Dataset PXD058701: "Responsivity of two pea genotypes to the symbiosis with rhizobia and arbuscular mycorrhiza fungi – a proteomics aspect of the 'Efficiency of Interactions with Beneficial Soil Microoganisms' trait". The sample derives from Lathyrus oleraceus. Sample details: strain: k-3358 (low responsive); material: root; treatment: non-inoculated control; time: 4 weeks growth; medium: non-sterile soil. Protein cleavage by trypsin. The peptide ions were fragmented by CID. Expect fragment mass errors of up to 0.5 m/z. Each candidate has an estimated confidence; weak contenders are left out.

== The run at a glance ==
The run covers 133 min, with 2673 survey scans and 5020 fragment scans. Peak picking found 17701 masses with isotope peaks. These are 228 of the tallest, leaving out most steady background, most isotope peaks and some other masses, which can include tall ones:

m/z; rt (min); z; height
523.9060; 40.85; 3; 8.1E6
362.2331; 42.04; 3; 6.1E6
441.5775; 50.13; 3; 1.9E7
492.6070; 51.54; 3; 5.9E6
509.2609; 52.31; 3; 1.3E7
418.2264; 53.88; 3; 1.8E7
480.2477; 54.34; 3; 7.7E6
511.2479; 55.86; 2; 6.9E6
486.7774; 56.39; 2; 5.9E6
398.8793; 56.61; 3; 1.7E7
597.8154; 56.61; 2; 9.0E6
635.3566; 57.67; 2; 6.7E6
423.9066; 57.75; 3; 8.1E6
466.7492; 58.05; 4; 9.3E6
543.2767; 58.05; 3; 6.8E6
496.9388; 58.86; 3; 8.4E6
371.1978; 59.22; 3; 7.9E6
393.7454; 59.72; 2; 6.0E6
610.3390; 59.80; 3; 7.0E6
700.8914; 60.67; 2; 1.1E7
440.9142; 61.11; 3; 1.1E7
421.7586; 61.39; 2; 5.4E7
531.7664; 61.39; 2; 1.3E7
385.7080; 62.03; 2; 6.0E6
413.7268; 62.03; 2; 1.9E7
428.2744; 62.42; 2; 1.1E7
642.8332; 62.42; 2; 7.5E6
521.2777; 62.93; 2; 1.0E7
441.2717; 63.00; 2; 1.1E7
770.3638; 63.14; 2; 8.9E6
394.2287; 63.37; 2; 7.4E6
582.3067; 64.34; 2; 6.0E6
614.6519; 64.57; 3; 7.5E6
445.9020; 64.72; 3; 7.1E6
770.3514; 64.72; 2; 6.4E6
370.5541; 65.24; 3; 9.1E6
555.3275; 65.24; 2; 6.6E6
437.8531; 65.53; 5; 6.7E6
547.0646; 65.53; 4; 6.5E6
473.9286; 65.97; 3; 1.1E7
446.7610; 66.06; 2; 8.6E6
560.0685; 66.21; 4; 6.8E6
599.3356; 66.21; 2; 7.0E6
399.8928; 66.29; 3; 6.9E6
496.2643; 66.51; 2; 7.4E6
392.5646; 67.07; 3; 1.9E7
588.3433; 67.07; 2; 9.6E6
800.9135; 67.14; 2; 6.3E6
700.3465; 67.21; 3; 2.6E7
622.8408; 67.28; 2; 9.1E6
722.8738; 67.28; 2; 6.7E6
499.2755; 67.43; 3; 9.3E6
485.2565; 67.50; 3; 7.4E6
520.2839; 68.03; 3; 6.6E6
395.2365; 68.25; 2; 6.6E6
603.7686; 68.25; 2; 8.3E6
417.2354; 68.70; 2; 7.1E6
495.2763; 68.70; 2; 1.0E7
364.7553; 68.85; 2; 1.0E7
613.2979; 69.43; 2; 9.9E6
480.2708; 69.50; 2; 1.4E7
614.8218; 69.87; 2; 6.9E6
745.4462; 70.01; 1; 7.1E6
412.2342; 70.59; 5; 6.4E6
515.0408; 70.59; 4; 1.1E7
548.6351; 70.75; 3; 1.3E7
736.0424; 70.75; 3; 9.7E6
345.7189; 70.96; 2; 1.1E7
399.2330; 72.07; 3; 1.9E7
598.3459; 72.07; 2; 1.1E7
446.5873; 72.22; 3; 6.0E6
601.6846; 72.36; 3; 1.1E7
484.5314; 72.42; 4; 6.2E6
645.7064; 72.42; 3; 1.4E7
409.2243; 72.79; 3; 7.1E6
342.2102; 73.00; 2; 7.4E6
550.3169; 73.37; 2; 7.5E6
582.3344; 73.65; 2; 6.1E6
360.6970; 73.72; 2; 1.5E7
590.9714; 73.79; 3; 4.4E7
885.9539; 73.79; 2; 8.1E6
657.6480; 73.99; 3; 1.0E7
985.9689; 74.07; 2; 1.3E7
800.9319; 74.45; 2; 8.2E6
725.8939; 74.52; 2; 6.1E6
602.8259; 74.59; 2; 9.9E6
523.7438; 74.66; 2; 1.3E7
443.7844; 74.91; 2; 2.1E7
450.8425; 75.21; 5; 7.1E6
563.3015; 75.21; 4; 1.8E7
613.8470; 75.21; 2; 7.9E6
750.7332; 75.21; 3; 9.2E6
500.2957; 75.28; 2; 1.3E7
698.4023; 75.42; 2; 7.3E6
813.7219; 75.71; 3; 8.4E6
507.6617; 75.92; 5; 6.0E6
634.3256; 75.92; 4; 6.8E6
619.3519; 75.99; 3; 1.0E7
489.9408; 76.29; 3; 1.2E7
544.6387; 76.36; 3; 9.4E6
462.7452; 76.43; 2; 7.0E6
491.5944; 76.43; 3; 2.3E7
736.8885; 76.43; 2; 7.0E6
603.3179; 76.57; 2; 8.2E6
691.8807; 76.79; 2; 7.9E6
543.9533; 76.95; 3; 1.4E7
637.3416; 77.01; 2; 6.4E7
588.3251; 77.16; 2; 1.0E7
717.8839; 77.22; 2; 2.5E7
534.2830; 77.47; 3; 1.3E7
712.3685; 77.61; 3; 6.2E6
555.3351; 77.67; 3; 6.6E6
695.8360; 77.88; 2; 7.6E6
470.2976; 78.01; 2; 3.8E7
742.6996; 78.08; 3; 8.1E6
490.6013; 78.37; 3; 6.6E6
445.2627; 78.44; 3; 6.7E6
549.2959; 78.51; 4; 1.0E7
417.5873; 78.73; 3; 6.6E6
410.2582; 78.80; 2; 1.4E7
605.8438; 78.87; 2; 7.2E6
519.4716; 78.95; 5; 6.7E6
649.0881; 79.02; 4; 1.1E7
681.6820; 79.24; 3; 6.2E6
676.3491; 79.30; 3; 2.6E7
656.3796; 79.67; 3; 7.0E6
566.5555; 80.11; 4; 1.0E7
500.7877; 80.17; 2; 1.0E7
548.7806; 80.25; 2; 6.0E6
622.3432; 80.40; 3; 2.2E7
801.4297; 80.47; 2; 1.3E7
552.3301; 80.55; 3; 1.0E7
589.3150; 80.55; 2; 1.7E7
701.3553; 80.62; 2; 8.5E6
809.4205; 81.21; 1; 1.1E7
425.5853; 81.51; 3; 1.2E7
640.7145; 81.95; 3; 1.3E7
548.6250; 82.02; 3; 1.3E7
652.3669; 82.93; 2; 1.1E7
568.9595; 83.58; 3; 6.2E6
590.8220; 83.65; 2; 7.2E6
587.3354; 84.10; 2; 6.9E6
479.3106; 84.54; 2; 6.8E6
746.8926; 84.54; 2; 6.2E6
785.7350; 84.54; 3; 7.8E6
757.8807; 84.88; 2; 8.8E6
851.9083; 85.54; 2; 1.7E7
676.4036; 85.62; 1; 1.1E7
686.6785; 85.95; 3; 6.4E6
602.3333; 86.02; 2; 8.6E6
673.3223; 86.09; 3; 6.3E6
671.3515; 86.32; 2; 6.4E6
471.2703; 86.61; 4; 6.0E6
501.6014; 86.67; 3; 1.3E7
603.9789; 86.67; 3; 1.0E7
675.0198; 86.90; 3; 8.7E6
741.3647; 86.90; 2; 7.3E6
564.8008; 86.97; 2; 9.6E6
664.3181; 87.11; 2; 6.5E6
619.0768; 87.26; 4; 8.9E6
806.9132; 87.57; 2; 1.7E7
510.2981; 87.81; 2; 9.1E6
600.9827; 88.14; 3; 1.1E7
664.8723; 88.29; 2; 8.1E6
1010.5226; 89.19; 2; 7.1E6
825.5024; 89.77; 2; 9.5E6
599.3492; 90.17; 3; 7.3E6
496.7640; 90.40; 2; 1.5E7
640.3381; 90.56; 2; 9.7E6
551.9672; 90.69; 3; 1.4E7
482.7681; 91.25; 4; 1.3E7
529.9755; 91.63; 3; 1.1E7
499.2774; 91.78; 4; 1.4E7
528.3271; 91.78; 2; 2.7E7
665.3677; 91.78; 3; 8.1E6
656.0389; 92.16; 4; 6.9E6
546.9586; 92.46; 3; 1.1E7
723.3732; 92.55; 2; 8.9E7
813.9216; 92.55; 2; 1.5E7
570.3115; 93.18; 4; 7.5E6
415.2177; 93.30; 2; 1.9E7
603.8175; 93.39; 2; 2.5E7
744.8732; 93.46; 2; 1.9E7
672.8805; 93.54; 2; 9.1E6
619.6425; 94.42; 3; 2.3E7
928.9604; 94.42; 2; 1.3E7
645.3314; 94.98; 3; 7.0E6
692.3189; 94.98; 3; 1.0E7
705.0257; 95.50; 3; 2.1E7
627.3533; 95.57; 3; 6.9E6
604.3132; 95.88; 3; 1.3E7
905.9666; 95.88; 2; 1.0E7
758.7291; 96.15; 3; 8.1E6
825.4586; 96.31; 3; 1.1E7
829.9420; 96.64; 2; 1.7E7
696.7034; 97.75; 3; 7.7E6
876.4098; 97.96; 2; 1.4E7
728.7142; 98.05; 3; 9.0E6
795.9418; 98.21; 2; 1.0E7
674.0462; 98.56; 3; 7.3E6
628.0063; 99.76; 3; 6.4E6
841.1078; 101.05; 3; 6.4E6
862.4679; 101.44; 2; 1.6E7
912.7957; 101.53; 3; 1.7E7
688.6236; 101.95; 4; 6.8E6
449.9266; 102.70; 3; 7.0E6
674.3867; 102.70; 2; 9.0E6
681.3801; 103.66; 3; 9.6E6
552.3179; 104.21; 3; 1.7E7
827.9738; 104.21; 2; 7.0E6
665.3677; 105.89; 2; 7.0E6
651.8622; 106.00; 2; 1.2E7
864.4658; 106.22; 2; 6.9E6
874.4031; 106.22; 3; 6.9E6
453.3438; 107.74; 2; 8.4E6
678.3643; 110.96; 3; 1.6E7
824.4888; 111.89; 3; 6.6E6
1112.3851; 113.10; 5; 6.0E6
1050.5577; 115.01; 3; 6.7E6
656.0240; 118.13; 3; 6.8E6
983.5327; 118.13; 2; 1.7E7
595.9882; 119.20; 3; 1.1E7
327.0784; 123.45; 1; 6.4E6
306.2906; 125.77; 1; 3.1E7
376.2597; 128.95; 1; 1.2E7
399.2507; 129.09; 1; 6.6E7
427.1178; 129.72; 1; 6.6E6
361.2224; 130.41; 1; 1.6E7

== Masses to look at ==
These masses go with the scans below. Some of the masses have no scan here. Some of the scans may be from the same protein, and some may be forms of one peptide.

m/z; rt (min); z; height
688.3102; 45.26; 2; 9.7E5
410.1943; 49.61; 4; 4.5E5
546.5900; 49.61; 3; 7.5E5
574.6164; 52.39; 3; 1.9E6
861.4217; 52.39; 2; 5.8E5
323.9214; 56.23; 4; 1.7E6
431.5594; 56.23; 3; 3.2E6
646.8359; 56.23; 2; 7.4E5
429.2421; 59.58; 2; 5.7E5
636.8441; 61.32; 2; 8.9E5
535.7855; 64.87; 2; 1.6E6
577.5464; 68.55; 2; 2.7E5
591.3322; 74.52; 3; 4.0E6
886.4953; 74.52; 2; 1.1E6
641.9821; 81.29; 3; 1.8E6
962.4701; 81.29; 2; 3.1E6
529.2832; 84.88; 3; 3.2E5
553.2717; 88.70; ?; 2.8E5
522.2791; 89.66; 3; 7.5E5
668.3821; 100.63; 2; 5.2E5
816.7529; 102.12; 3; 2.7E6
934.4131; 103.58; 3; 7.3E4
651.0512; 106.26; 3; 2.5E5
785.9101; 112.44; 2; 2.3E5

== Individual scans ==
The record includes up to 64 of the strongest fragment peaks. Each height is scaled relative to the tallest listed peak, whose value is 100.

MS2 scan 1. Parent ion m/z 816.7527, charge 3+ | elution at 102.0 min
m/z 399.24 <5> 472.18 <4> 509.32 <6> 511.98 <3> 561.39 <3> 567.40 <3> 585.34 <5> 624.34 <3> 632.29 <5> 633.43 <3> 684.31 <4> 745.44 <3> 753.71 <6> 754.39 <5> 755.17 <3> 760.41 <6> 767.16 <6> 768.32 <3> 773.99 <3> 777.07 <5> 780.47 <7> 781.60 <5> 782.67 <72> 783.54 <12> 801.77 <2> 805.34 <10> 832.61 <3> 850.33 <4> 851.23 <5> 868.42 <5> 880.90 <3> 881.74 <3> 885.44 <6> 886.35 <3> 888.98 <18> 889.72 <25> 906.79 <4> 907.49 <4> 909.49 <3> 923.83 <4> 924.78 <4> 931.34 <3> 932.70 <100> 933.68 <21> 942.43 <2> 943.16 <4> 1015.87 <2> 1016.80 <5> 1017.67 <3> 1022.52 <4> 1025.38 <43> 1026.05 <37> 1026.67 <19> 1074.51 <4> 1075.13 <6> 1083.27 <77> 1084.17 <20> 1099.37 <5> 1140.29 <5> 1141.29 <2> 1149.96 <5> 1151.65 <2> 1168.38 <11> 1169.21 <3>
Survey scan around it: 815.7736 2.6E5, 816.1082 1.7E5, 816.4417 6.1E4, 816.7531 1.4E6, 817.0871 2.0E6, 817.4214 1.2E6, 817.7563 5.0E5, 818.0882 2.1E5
Explained peaks:
y4: 509.32
y5: 624.34
y7: 780.47
y8: 909.49
y9: 1022.52
y14²⁺: 782.67
y16²⁺: 888.98
y17²⁺: 932.70
y18²⁺: 1025.38
y19²⁺: 1083.27
y21²⁺: 1168.38
b4: 399.24
b5: 585.34
b8: 885.44
b9: 942.43
b8-NH3: 868.42
y7 13C: 781.60
b8 13C: 886.35
Possible peptides:
1. LGIDWSNVGNQLELEGVDSFKK (0.99)
Source protein: Transaldolase (KIW84_036279, A0A9D5B6T3)

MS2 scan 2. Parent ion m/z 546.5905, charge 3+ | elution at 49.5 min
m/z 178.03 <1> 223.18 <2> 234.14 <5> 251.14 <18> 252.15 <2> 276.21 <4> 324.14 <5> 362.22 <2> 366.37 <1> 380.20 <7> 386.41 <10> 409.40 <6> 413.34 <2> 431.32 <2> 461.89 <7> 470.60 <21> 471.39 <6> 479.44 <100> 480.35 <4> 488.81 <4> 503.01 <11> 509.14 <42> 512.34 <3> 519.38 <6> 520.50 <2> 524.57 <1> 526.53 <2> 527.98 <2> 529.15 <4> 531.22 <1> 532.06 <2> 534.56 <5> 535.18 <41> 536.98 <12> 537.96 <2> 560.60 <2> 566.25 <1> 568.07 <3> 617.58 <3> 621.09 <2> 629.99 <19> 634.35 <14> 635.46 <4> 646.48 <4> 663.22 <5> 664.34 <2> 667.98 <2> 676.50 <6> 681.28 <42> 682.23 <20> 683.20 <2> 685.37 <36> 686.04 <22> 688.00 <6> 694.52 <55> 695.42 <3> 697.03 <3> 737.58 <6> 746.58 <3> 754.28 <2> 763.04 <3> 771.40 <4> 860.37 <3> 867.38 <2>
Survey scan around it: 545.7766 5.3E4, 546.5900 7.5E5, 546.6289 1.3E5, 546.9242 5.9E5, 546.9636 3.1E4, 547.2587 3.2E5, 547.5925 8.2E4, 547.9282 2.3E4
Explained peaks:
y5: 519.38
y6: 634.35
y7: 771.40
y7²⁺: 386.41
y8²⁺: 479.44
y9²⁺: 536.98
y11²⁺: 629.99
y12²⁺: 694.52
y13²⁺: 763.04
y13³⁺: 509.14
b2: 251.14
b3: 380.20
b6: 681.28
b7: 867.38
b8²⁺: 503.01
b11²⁺: 646.48
b12²⁺: 697.03
b13²⁺: 746.58
y12-H2O²⁺: 685.37
y12-NH3²⁺: 686.04
y8-H2O²⁺ or y8-NH3²⁺: 470.60
y5 13C: 520.50
y6 13C: 635.46
b6 13C: 682.23
Possible peptides:
1. LHEGEDWHDTATVK (0.99)
Source protein: Bet v I/Major latex protein domain-containing protein (KIW84_044616, A0A9D4XGP8)

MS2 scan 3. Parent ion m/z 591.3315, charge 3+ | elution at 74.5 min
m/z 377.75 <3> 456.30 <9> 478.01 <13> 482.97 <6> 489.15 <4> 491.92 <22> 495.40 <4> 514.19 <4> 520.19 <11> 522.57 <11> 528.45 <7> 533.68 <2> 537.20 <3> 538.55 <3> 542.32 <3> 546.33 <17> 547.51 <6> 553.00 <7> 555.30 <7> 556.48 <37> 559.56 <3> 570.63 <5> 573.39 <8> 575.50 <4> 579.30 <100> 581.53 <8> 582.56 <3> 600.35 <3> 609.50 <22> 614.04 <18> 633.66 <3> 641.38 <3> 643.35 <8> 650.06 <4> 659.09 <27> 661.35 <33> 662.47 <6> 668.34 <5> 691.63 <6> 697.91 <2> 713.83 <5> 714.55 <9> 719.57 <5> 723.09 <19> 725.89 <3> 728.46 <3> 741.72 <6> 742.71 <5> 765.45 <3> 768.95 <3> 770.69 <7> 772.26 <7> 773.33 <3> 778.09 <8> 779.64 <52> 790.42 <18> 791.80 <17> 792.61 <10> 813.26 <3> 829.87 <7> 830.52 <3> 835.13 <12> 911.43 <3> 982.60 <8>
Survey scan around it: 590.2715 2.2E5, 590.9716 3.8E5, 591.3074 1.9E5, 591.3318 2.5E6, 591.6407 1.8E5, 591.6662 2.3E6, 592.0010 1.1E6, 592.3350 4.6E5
Explained peaks:
y6: 546.33
y7: 661.35
y8: 790.42
y10²⁺: 495.40
y12²⁺: 609.50
y13²⁺: 659.09
y14²⁺: 723.09
y15²⁺: 779.64
y15³⁺: 520.19
b5: 555.30
b9: 982.60
b9²⁺: 491.92
b10²⁺: 556.48
b11²⁺: 614.04
b14²⁺: 728.46
y7-H2O: 643.35
b7-H2O: 765.45
b4 or b8²⁺: 456.30
y6 13C: 547.51
y7 13C: 662.47
Possible peptides:
1. LTLQVIDKAEDGTAVAK (0.99)
Source protein: Bet v I/Major latex protein domain-containing protein (KIW84_044616, A0A9D4XGP8)

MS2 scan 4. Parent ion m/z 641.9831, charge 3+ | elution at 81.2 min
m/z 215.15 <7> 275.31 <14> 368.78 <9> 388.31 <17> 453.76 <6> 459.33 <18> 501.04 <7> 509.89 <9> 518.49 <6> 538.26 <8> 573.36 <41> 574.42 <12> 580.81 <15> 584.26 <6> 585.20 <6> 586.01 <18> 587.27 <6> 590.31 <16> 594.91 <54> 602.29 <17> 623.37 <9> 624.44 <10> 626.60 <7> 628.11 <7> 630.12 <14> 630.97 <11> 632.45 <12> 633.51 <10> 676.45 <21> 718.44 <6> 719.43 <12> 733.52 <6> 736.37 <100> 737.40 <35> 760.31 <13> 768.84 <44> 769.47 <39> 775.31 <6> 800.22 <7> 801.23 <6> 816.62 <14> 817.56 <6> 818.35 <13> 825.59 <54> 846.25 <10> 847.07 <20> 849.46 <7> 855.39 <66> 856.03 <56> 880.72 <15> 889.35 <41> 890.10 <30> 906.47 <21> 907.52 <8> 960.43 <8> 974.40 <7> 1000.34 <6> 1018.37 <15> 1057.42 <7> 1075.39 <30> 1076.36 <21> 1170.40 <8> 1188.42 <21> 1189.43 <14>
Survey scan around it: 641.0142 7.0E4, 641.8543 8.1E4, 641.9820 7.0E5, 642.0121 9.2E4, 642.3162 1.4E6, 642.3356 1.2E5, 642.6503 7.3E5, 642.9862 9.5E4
Explained peaks:
y3: 388.31
y4: 459.33
y5: 573.36
y6: 736.37
y6²⁺: 368.78
y7: 849.46
y8: 906.47
y8²⁺: 453.76
y9²⁺: 518.49
y16²⁺: 855.39
b2: 215.15
b6: 602.29
b8: 818.35
b10: 1018.37
b11: 1075.39
b11²⁺: 538.26
b12: 1188.42
b12²⁺: 594.91
b13²⁺: 676.45
b14²⁺: 733.52
b15²⁺: 768.84
b16²⁺: 825.59
y6-H2O: 718.44
y6-NH3: 719.43
b6-H2O: 584.26
b6-NH3: 585.20
b8-H2O: 800.22
b10-H2O: 1000.34
b11-H2O: 1057.42
b12-H2O²⁺: 586.01
b16-H2O²⁺: 816.62
b10²⁺ or y9-NH3²⁺: 509.89
b9 or b17²⁺: 889.35
y5 13C: 574.42
y6 13C: 737.40
y8 13C: 907.52
b11 13C: 1076.36
b12 13C: 1189.43
Possible peptides:
1. TIDSNASEAEGIYNAIQK (0.99)
Source protein: Transaldolase (KIW84_036279, A0A9D5B6T3)

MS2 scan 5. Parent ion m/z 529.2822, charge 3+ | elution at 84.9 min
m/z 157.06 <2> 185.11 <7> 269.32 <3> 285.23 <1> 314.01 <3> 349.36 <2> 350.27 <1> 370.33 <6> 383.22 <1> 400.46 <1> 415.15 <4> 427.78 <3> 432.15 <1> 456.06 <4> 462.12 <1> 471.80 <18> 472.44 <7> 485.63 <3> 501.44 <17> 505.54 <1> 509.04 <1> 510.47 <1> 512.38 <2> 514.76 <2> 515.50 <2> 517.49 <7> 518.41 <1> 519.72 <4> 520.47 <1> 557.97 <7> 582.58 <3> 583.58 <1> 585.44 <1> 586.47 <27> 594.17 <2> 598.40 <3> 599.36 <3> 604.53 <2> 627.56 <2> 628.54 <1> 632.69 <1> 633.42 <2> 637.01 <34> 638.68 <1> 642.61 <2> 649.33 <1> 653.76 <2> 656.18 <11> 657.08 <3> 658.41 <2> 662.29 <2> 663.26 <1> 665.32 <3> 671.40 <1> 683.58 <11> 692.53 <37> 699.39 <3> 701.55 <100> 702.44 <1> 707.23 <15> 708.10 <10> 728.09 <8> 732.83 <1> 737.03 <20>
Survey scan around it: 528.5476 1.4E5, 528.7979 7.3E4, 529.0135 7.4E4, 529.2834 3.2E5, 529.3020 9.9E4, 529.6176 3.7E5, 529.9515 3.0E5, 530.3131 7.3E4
Explained peaks:
y7²⁺: 370.33
y8²⁺: 427.78
y9²⁺: 501.44
y10²⁺: 557.97
y11²⁺: 586.47
y12²⁺: 637.01
y13²⁺: 701.55
y14²⁺: 737.03
b2: 185.11
y13-H2O²⁺: 692.53
b9-H2O²⁺: 471.80
Possible peptides:
1. LAETGIFDLGHAVSR (0.99)
Source protein: Enoyl reductase (ER) domain-containing protein (KIW84_071086, A0A9D4ZVF1)

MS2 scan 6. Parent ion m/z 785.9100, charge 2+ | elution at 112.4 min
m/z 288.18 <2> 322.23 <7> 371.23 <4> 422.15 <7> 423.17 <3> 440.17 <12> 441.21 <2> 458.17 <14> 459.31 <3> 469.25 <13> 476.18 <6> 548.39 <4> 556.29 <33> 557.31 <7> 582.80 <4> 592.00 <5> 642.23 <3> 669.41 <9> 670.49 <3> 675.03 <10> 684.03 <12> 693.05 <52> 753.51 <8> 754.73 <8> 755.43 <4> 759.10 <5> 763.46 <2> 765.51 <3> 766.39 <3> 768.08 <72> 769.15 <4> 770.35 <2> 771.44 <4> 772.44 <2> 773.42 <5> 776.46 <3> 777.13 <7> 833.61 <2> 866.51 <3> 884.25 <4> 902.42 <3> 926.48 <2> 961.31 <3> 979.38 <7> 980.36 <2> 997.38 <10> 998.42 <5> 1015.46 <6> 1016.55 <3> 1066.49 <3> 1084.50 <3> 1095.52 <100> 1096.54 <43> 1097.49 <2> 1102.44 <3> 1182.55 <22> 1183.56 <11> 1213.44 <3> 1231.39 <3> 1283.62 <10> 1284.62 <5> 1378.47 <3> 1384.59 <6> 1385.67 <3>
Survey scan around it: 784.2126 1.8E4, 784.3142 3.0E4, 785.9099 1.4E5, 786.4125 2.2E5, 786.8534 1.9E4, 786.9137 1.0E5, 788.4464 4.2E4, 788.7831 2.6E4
Explained peaks:
y2: 322.23
y3: 469.25
y4: 556.29
y5: 669.41
y9: 1095.52
y9²⁺: 548.39
y10: 1182.55
y11: 1283.62
y12: 1384.59
y12²⁺: 693.05
b3: 288.18
b5: 476.18
b9: 902.42
b10: 1015.46
b11: 1102.44
y12-H2O²⁺: 684.03
b4-H2O: 371.23
b5-H2O: 458.17
b7-H2O: 642.23
b8-H2O: 771.44
b10-H2O: 997.38
b11-H2O: 1084.50
b5-H2O 13C: 459.31
y4 13C: 557.31
y5 13C: 670.49
b8-H2O 13C: 772.44
b10 13C: 1016.55
y9 13C: 1096.54
y10 13C: 1183.56
y11 13C: 1284.62
y12 13C: 1385.67
Possible peptides:
1. SVTTSPSELLSFFR (0.99)
Source protein: Pyruvate dehydrogenase E1 component subunit alpha, mitochondrial (P52902)

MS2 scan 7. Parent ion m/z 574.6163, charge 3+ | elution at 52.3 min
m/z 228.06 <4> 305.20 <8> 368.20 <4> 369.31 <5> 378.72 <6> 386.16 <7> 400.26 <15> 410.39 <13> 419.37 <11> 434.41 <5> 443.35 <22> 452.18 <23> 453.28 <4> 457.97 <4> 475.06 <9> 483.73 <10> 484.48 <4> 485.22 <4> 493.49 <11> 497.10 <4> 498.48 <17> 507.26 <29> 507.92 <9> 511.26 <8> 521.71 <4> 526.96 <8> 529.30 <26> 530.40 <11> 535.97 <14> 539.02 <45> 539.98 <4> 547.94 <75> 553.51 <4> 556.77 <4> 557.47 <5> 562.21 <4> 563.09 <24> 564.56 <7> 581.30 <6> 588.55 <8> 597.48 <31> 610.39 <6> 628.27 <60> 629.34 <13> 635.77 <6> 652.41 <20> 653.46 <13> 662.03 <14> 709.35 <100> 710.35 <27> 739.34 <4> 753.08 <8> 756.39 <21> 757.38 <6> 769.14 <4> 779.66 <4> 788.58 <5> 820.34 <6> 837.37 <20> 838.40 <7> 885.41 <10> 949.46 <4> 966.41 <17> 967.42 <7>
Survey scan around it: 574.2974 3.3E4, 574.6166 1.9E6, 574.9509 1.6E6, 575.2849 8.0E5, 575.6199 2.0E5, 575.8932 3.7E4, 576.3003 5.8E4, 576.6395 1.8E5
Explained peaks:
y3: 305.20
y4: 452.18
y5: 581.30
y6: 652.41
y7: 709.35
y8: 837.37
y8²⁺: 419.37
y9: 966.41
y9²⁺: 483.73
y10²⁺: 547.94
y11²⁺: 597.48
y12²⁺: 662.03
b4: 400.26
b5: 529.30
b6: 628.27
b7: 756.39
b7²⁺: 378.72
b8: 885.41
b8²⁺: 443.35
b9²⁺: 507.26
b10²⁺: 535.97
b12²⁺: 635.77
b14²⁺: 753.08
b15²⁺: 788.58
y8-NH3: 820.34
y8-H2O²⁺: 410.39
y9-NH3: 949.46
b5-H2O: 511.26
b6-H2O: 610.39
b7-NH3: 739.34
b9-H2O²⁺: 498.48
y4 13C: 453.28
b5 13C: 530.40
b6 13C: 629.34
y7 13C: 710.35
b7 13C: 757.38
y8 13C: 838.40
y9 13C: 967.42
Possible peptides:
1. GKDVEVQEQGAEFSAK (0.99)
Source protein: Aquaporin PIP2-7 (PIP2-2, W0M6C5)

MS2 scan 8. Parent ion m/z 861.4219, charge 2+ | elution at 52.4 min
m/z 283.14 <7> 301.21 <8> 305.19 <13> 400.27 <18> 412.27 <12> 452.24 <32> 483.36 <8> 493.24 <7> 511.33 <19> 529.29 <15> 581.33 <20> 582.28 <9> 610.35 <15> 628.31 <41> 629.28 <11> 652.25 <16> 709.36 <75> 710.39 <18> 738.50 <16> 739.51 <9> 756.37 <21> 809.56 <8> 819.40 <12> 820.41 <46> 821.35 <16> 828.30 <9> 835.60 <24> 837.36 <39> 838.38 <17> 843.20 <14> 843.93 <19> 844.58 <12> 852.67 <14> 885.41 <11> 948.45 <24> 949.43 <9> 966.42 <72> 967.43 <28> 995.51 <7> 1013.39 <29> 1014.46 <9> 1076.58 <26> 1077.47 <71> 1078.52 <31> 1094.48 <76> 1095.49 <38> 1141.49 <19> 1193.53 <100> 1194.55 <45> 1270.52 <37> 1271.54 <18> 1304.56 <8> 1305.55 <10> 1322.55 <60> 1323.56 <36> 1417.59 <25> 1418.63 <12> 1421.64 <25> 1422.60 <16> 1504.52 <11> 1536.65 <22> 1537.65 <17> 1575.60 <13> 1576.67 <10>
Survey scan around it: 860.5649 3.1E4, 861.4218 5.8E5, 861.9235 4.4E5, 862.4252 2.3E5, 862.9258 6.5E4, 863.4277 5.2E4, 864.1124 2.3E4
The same neutral mass as scan 7, at another charge and at about the same time. The peaks in common include that scan's b8, y3, y4, y5, y6, y7, y8 and y9.
Explained peaks:
y3: 305.19
y4: 452.24
y5: 581.33
y6: 652.25
y7: 709.36
y8: 837.36
y9: 966.42
y10: 1094.48
y11: 1193.53
y12: 1322.55
y13: 1421.64
y14: 1536.65
b3: 301.21
b4: 400.27
b5: 529.29
b6: 628.31
b7: 756.37
b8: 885.41
b9: 1013.39
b11: 1141.49
b12: 1270.52
b13: 1417.59
b14: 1504.52
b15: 1575.60
y8-H2O: 819.40
y9-H2O: 948.45
y10-NH3: 1077.47
y12-H2O: 1304.56
y12-NH3: 1305.55
b3-H2O: 283.14
b5-H2O: 511.33
b6-H2O: 610.35
b9-H2O: 995.51
parent-H2O²⁺: 852.67
y5 13C: 582.28
b6 13C: 629.28
y7 13C: 710.39
y8 13C: 838.38
y9-H2O 13C: 949.43
y9 13C: 967.43
b9 13C: 1014.46
y10-NH3 13C: 1078.52
y10 13C: 1095.49
y11 13C: 1194.55
b12 13C: 1271.54
y12 13C: 1323.56
b13 13C: 1418.63
y13 13C: 1422.60
y14 13C: 1537.65
b15 13C: 1576.67
Possible peptides:
1. GKDVEVQEQGAEFSAK (0.99)
Source protein: Aquaporin PIP2-7 (PIP2-2, W0M6C5)

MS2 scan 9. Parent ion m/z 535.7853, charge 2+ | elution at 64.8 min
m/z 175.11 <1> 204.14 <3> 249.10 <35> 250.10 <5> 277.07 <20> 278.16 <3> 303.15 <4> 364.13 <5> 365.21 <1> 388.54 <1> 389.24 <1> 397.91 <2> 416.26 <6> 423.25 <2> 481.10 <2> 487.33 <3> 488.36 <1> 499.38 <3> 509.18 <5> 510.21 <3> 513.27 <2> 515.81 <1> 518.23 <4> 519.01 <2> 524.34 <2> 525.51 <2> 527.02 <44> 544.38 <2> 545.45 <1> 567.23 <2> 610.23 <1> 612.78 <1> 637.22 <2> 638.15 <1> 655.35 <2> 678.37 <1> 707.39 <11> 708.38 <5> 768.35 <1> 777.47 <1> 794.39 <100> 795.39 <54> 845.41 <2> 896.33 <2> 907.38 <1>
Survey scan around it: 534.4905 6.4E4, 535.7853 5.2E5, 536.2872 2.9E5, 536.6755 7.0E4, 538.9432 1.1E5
Explained peaks:
y1: 175.11
y2: 303.15
y3: 416.26
y4: 487.33
y5: 544.38
y6: 707.39
y7: 794.39
y7²⁺: 397.91
b2: 277.07
b3: 364.13
b6: 655.35
b7: 768.35
b4-H2O: 509.18
a2: 249.10
parent-H2O²⁺: 527.02
b3 13C: 365.21
y6 13C: 708.38
y7 13C: 795.39
Possible peptides:
1. YISYGALQR (0.99)
Source protein: Protein RALF-like 33 (KIW84_030540, A0A9D5AU34)

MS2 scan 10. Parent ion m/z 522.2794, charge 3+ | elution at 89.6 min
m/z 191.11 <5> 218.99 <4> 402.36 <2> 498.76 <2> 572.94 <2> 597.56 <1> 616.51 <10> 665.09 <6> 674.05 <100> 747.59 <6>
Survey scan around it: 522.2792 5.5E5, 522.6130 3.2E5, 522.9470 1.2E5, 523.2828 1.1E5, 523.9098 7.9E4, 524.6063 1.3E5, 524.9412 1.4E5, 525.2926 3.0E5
Explained peaks:
y7²⁺: 402.36
y11²⁺: 616.51
y12²⁺: 674.05
y13²⁺: 747.59
b2: 218.99
a2: 191.11
Possible peptides:
1. AFDSLLDSLQEKAK (0.90)
Source protein: Transaldolase (KIW84_036279, A0A9D5B6T3)

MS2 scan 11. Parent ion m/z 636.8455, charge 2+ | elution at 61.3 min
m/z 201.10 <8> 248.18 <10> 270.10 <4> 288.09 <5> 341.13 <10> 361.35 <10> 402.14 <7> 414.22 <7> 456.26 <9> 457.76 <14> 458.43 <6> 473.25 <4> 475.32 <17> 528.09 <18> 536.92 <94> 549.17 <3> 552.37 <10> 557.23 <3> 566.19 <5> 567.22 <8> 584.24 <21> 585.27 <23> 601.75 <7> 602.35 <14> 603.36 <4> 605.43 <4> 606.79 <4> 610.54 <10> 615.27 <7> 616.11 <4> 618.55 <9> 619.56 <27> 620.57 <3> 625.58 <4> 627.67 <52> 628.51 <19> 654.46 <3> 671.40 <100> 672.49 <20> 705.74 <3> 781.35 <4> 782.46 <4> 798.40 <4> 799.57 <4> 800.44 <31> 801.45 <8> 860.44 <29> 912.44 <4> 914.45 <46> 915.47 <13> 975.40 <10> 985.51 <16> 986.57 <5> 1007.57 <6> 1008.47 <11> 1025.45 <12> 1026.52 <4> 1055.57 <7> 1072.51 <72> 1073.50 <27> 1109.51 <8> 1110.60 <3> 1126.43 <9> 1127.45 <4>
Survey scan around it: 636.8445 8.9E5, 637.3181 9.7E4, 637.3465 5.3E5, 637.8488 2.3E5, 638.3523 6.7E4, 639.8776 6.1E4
Explained peaks:
y2: 248.18
y3: 361.35
y4: 475.32
y6: 671.40
y7: 800.44
y8: 914.45
y8²⁺: 457.76
y9: 985.51
y10: 1072.51
y10²⁺: 536.92
b2: 201.10
b3: 288.09
b5: 473.25
b6: 602.35
b8: 798.40
b9: 912.44
b10: 1025.45
b11: 1126.43
y5-NH3: 557.23
y6-NH3: 654.46
y7-H2O: 782.46
y10-NH3: 1055.57
b3-H2O: 270.10
b4-H2O: 341.13
b5-NH3: 456.26
b6-H2O: 584.24
b6-NH3: 585.27
b8-NH3: 781.35
b10-H2O: 1007.57
b10-NH3: 1008.47
b11-NH3: 1109.51
parent-H2O²⁺: 627.67
b6 13C: 603.36
y6 13C: 672.49
y7 13C: 801.45
y8 13C: 915.47
y9 13C: 986.57
b10 13C: 1026.52
y10 13C: 1073.50
b11-NH3 13C: 1110.60
b11 13C: 1127.45
Possible peptides:
1. SISANEPVNLTK (0.99)
Source protein: Signal peptidase complex subunit 2 (KIW84_021167, A0A9D5B9L4)

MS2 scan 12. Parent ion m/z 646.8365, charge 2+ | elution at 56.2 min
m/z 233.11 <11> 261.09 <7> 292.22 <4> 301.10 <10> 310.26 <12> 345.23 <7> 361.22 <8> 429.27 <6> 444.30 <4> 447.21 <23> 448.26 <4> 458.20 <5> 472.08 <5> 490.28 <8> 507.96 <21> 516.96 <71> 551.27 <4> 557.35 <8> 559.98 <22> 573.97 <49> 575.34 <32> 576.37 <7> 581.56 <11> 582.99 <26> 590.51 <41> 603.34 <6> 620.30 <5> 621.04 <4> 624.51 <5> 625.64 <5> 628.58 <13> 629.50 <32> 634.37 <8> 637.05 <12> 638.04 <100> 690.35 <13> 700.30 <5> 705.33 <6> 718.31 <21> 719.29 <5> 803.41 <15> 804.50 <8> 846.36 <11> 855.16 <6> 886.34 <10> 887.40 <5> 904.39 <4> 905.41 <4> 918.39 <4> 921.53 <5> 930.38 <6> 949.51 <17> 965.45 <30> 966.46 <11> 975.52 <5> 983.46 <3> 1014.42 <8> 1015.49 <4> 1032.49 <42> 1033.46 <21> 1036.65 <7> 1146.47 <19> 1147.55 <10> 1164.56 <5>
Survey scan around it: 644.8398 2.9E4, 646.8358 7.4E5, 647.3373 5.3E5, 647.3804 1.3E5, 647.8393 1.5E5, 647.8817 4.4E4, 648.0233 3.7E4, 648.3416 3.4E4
Explained peaks:
y2: 310.26
y3: 447.21
y4: 575.34
y5: 690.35
y6: 803.41
y7: 918.39
y8: 975.52
y9: 1032.49
y9²⁺: 516.96
y10²⁺: 590.51
b2: 261.09
b5: 490.28
b6: 603.34
b7: 718.31
b8: 846.36
b9: 983.46
b10: 1146.47
b10²⁺: 573.97
y2-H2O: 292.22
y3-H2O: 429.27
y4-H2O: 557.35
y9-H2O: 1014.42
y9-H2O²⁺: 507.96
b3-NH3: 301.10
b7-H2O: 700.30
b9-H2O: 965.45
a2: 233.11
parent-H2O²⁺: 638.04
y3 13C: 448.26
y4 13C: 576.37
b7 13C: 719.29
y6 13C: 804.50
y9 13C: 1033.46
b10 13C: 1147.55
Possible peptides:
1. LFGGDIDKHYK (0.99)
Source protein: Bet v I/Major latex protein domain-containing protein (KIW84_044616, A0A9D4XGP8)

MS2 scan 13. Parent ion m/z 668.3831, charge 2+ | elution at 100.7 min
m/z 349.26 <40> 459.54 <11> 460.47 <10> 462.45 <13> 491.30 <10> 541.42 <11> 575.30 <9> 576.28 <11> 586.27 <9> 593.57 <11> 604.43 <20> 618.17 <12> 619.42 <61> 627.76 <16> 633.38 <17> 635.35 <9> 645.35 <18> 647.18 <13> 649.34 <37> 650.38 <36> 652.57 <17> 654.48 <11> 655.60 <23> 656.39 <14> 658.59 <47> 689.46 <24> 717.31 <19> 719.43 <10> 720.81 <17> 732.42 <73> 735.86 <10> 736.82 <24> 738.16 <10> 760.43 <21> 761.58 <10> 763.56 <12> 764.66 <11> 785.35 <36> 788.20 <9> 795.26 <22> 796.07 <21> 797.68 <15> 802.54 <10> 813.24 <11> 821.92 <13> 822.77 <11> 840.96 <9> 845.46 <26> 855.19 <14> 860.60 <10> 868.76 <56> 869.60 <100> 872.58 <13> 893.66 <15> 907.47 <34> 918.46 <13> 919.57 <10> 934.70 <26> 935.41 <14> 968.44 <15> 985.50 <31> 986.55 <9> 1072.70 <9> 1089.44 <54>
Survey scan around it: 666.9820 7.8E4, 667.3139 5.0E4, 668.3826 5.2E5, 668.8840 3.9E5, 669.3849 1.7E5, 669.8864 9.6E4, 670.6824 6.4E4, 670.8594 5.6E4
Explained peaks: nothing assigned
Possible peptides: not identified

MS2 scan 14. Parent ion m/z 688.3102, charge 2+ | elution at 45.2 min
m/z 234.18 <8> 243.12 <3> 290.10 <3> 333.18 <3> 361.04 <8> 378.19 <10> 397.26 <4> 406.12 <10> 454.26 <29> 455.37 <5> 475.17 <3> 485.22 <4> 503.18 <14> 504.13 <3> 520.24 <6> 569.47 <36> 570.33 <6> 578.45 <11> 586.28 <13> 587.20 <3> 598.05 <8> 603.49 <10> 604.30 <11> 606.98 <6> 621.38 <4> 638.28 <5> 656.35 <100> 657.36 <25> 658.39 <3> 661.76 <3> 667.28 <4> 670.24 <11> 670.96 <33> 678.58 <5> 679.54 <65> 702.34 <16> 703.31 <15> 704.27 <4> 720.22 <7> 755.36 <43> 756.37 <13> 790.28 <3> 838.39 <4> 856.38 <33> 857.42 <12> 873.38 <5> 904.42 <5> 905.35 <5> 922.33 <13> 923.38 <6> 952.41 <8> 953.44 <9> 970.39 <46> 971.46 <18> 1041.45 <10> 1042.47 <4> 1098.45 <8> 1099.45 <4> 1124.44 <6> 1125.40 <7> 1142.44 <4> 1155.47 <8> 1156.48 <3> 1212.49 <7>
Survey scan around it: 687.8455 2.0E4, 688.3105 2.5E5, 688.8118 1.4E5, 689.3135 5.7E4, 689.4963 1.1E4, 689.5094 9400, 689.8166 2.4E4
Explained peaks:
y2: 234.18
y3: 397.26
y4: 454.26
y6: 656.35
y7: 755.36
y8: 856.38
y9: 970.39
y10: 1041.45
y11: 1098.45
y12: 1155.47
y12²⁺: 578.45
b5: 406.12
b6: 520.24
b7: 621.38
b8: 720.22
b10: 922.33
b12: 1142.44
y6-H2O: 638.28
y8-H2O: 838.39
y9-H2O: 952.41
y9-NH3: 953.44
b6-NH3: 503.18
b7-NH3: 604.30
b8-H2O: 702.34
b9-NH3: 790.28
b10-H2O: 904.42
b10-NH3: 905.35
b12-H2O: 1124.44
b12-NH3: 1125.40
a5 or y7²⁺: 378.19
y12-H2O²⁺ or y5: 569.47
parent-H2O²⁺: 679.54
y4 13C: 455.37
b6-NH3 13C: 504.13
y6 13C: 657.36
y7 13C: 756.37
y8 13C: 857.42
b10 13C: 923.38
y9 13C: 971.46
y10 13C: 1042.47
y11 13C: 1099.45
y12 13C: 1156.48
Possible peptides:
1. YGGGANTVSDGYSK (0.99)
Source protein: Aquaporin PIP2-7 (PIP2-2, W0M6C5)

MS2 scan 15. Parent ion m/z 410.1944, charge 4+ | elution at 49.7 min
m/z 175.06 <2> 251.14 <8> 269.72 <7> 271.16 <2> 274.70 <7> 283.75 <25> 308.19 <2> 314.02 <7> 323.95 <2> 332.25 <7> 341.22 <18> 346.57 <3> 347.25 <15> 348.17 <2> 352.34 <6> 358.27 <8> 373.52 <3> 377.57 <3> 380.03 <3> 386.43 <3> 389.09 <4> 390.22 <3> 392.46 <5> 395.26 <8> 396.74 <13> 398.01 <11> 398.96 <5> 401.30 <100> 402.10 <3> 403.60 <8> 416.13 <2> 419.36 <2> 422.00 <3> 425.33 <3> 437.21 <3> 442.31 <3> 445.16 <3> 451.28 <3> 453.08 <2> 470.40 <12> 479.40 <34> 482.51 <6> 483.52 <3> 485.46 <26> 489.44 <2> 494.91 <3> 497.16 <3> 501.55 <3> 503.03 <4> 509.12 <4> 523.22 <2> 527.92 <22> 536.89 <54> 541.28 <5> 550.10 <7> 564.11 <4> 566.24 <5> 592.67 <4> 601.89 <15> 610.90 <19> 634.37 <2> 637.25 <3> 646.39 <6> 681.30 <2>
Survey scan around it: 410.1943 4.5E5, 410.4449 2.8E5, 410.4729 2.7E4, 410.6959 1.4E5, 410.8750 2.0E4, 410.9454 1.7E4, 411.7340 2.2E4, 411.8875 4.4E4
Same neutral mass as scan 2, in a different charge state and at about the same time. Recurring here: scan 2's b2, b6, y6, y8²⁺ and y9²⁺.
Explained peaks:
y3: 347.25
y6: 634.37
y8²⁺: 479.40
y9²⁺: 536.89
y9³⁺: 358.27
y10³⁺: 401.30
b2: 251.14
b4: 437.21
b5: 566.24
b5²⁺: 283.75
b6: 681.30
b6²⁺: 341.22
b10²⁺: 610.90
y8-H2O²⁺: 470.40
y9-H2O²⁺: 527.92
Possible peptides:
1. LHEGEDWHDTATVK (0.99)
Source protein: Bet v I/Major latex protein domain-containing protein (KIW84_044616, A0A9D4XGP8)

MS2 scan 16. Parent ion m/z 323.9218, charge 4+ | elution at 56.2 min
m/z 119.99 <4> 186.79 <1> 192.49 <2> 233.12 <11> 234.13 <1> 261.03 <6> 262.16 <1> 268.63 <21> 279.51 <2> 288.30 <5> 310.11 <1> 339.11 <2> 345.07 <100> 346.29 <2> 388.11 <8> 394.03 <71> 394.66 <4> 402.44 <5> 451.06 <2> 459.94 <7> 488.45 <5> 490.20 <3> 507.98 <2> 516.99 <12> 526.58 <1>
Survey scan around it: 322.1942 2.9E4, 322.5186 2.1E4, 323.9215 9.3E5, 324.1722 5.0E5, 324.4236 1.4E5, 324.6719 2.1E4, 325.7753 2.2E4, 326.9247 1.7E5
The same neutral mass as scan 12, in a different charge state and at about the same time. Shared peaks include that scan's b2, b5 and y9²⁺.
Explained peaks:
y4²⁺: 288.30
y6²⁺: 402.44
y6³⁺: 268.63
y7²⁺: 459.94
y8²⁺: 488.45
y9²⁺: 516.99
y9³⁺: 345.07
y10³⁺: 394.03
b2: 261.03
b5: 490.20
a2: 233.12
imm(F): 119.99
Possible peptides:
1. LFGGDIDKHYK (0.99)
Source protein: Bet v I/Major latex protein domain-containing protein (KIW84_044616, A0A9D4XGP8)

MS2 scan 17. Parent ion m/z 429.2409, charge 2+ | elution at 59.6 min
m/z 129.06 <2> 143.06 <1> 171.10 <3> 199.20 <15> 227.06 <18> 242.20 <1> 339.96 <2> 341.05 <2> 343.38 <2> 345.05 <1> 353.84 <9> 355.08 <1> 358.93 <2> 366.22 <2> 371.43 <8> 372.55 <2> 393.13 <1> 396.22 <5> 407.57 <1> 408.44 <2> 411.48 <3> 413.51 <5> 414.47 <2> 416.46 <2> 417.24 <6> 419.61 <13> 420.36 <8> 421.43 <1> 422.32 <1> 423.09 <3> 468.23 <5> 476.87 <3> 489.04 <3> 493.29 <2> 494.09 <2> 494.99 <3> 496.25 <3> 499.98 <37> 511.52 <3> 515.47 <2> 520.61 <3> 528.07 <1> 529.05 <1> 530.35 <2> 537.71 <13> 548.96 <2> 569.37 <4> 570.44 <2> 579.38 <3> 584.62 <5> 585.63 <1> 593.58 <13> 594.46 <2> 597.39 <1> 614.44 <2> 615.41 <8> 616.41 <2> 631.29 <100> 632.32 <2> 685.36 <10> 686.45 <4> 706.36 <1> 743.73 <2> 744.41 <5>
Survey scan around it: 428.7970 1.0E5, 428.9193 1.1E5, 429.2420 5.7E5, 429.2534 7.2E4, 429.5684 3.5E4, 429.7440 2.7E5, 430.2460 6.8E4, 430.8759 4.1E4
Explained peaks: nothing assigned
Possible peptides: unknown

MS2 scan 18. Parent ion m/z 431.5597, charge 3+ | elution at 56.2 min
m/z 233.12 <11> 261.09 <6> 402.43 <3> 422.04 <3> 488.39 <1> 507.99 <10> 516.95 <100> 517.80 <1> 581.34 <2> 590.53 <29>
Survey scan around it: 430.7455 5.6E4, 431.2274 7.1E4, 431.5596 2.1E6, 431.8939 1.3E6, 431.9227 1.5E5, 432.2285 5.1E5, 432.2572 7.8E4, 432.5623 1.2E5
The same neutral mass as scan 16, in a different charge state and at about the same time. The peaks in common include that scan's b2, y6²⁺ and y9²⁺.
Explained peaks:
y6²⁺: 402.43
y9²⁺: 516.95
y10²⁺: 590.53
b2: 261.09
y9-H2O²⁺: 507.99
y10-H2O²⁺: 581.34
a2: 233.12
Possible peptides:
1. LFGGDIDKHYK (0.90)
Source protein: Bet v I/Major latex protein domain-containing protein (KIW84_044616, A0A9D4XGP8)

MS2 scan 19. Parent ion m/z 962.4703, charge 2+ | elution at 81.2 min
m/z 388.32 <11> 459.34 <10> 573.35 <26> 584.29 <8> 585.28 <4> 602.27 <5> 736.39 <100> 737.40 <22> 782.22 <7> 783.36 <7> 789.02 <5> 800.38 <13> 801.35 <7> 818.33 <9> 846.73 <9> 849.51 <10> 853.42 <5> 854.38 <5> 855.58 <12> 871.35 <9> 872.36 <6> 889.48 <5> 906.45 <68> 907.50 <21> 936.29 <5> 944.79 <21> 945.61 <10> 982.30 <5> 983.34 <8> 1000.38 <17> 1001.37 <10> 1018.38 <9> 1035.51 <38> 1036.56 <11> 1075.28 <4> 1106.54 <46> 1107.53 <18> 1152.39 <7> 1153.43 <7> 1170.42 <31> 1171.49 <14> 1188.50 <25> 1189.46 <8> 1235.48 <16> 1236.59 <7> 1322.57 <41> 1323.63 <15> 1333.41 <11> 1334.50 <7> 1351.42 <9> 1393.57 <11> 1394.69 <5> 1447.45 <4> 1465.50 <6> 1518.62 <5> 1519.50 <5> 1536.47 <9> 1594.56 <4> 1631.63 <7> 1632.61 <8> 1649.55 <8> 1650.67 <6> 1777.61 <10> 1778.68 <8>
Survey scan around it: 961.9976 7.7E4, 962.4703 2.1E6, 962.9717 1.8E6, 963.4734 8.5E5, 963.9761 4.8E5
The same neutral mass as scan 4, at another charge and at about the same time. Recurring here: scan 4's b12, y3, y4, y5, y6, y7, y8 and y16²⁺.
Explained peaks:
y3: 388.32
y4: 459.34
y5: 573.35
y6: 736.39
y7: 849.51
y8: 906.45
y9: 1035.51
y10: 1106.54
y11: 1235.48
y12: 1322.57
y13: 1393.57
y16²⁺: 855.58
b6: 602.27
b8: 818.33
b10: 1018.38
b11: 1075.28
b12: 1188.50
b13: 1351.42
b14: 1465.50
y15-H2O²⁺: 789.02
b6-H2O: 584.29
b8-H2O: 800.38
b9-H2O: 871.35
b10-H2O: 1000.38
b12-H2O: 1170.42
b14-H2O: 1447.45
b15-H2O: 1518.62
b15-NH3: 1519.50
b16-H2O: 1631.63
b16-NH3: 1632.61
y6 13C: 737.40
y8 13C: 907.50
y9 13C: 1036.56
y10 13C: 1107.53
b12 13C: 1189.46
y11 13C: 1236.59
y12 13C: 1323.63
y13 13C: 1394.69
Possible peptides:
1. TIDSNASEAEGIYNAIQK (0.99)
Source protein: Transaldolase (KIW84_036279, A0A9D5B6T3)

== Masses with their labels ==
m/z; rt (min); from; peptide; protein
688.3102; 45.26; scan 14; YGGGANTVSDGYSK; PIP2-2
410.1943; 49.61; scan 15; LHEGEDWHDTATVK; Bet v I/Major latex protein domain-containing protein (A0A9D4XGP8)
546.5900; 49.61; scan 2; LHEGEDWHDTATVK; Bet v I/Major latex protein domain-containing protein (A0A9D4XGP8)
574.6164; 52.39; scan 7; GKDVEVQEQGAEFSAK; PIP2-2
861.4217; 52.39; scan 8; GKDVEVQEQGAEFSAK; PIP2-2
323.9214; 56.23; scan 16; LFGGDIDKHYK; Bet v I/Major latex protein domain-containing protein (A0A9D4XGP8)
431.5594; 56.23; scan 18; LFGGDIDKHYK; Bet v I/Major latex protein domain-containing protein (A0A9D4XGP8)
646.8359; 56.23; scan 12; LFGGDIDKHYK; Bet v I/Major latex protein domain-containing protein (A0A9D4XGP8)
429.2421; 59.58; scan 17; no label; -
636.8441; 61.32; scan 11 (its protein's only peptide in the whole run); SISANEPVNLTK; Signal peptidase complex subunit 2 (A0A9D5B9L4) (rests on one peptide)
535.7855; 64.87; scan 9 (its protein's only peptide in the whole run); YISYGALQR; Protein RALF-like 33 (A0A9D5AU34) (rests on one peptide)
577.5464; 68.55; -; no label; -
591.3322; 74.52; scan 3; LTLQVIDKAEDGTAVAK; Bet v I/Major latex protein domain-containing protein (A0A9D4XGP8)
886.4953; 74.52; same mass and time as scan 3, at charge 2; LTLQVIDKAEDGTAVAK; Bet v I/Major latex protein domain-containing protein (A0A9D4XGP8)
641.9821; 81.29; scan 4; TIDSNASEAEGIYNAIQK; Transaldolase (A0A9D5B6T3)
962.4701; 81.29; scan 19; TIDSNASEAEGIYNAIQK; Transaldolase (A0A9D5B6T3)
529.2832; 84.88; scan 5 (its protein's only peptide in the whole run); LAETGIFDLGHAVSR; Enoyl reductase (ER) domain-containing protein (A0A9D4ZVF1) (rests on one peptide)
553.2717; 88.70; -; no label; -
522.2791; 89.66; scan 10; AFDSLLDSLQEKAK; Transaldolase (A0A9D5B6T3)
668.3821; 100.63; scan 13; no label; -
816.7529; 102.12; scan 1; LGIDWSNVGNQLELEGVDSFKK; Transaldolase (A0A9D5B6T3)
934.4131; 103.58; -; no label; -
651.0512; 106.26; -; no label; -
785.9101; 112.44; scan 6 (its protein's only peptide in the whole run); SVTTSPSELLSFFR; Pyruvate dehydrogenase E1 component subunit alpha, mitochondrial (P52902) (rests on one peptide)

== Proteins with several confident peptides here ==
- Scans 1, 4, 10 and 19: 3 peptides of Transaldolase (KIW84_036279, A0A9D5B6T3). These scans cover residues 383-436 of its 452 residues.
- Scans 2, 3, 12, 15, 16 and 18: 3 peptides of Bet v I/Major latex protein domain-containing protein (KIW84_044616, A0A9D4XGP8). These scans cover residues 43-56, 87-97 and 101-117 of its 159 residues.
- Scans 7, 8 and 14: 2 peptides of Aquaporin PIP2-7 (PIP2-2, W0M6C5). These scans cover residues 2-17 and 156-169 of its 287 residues.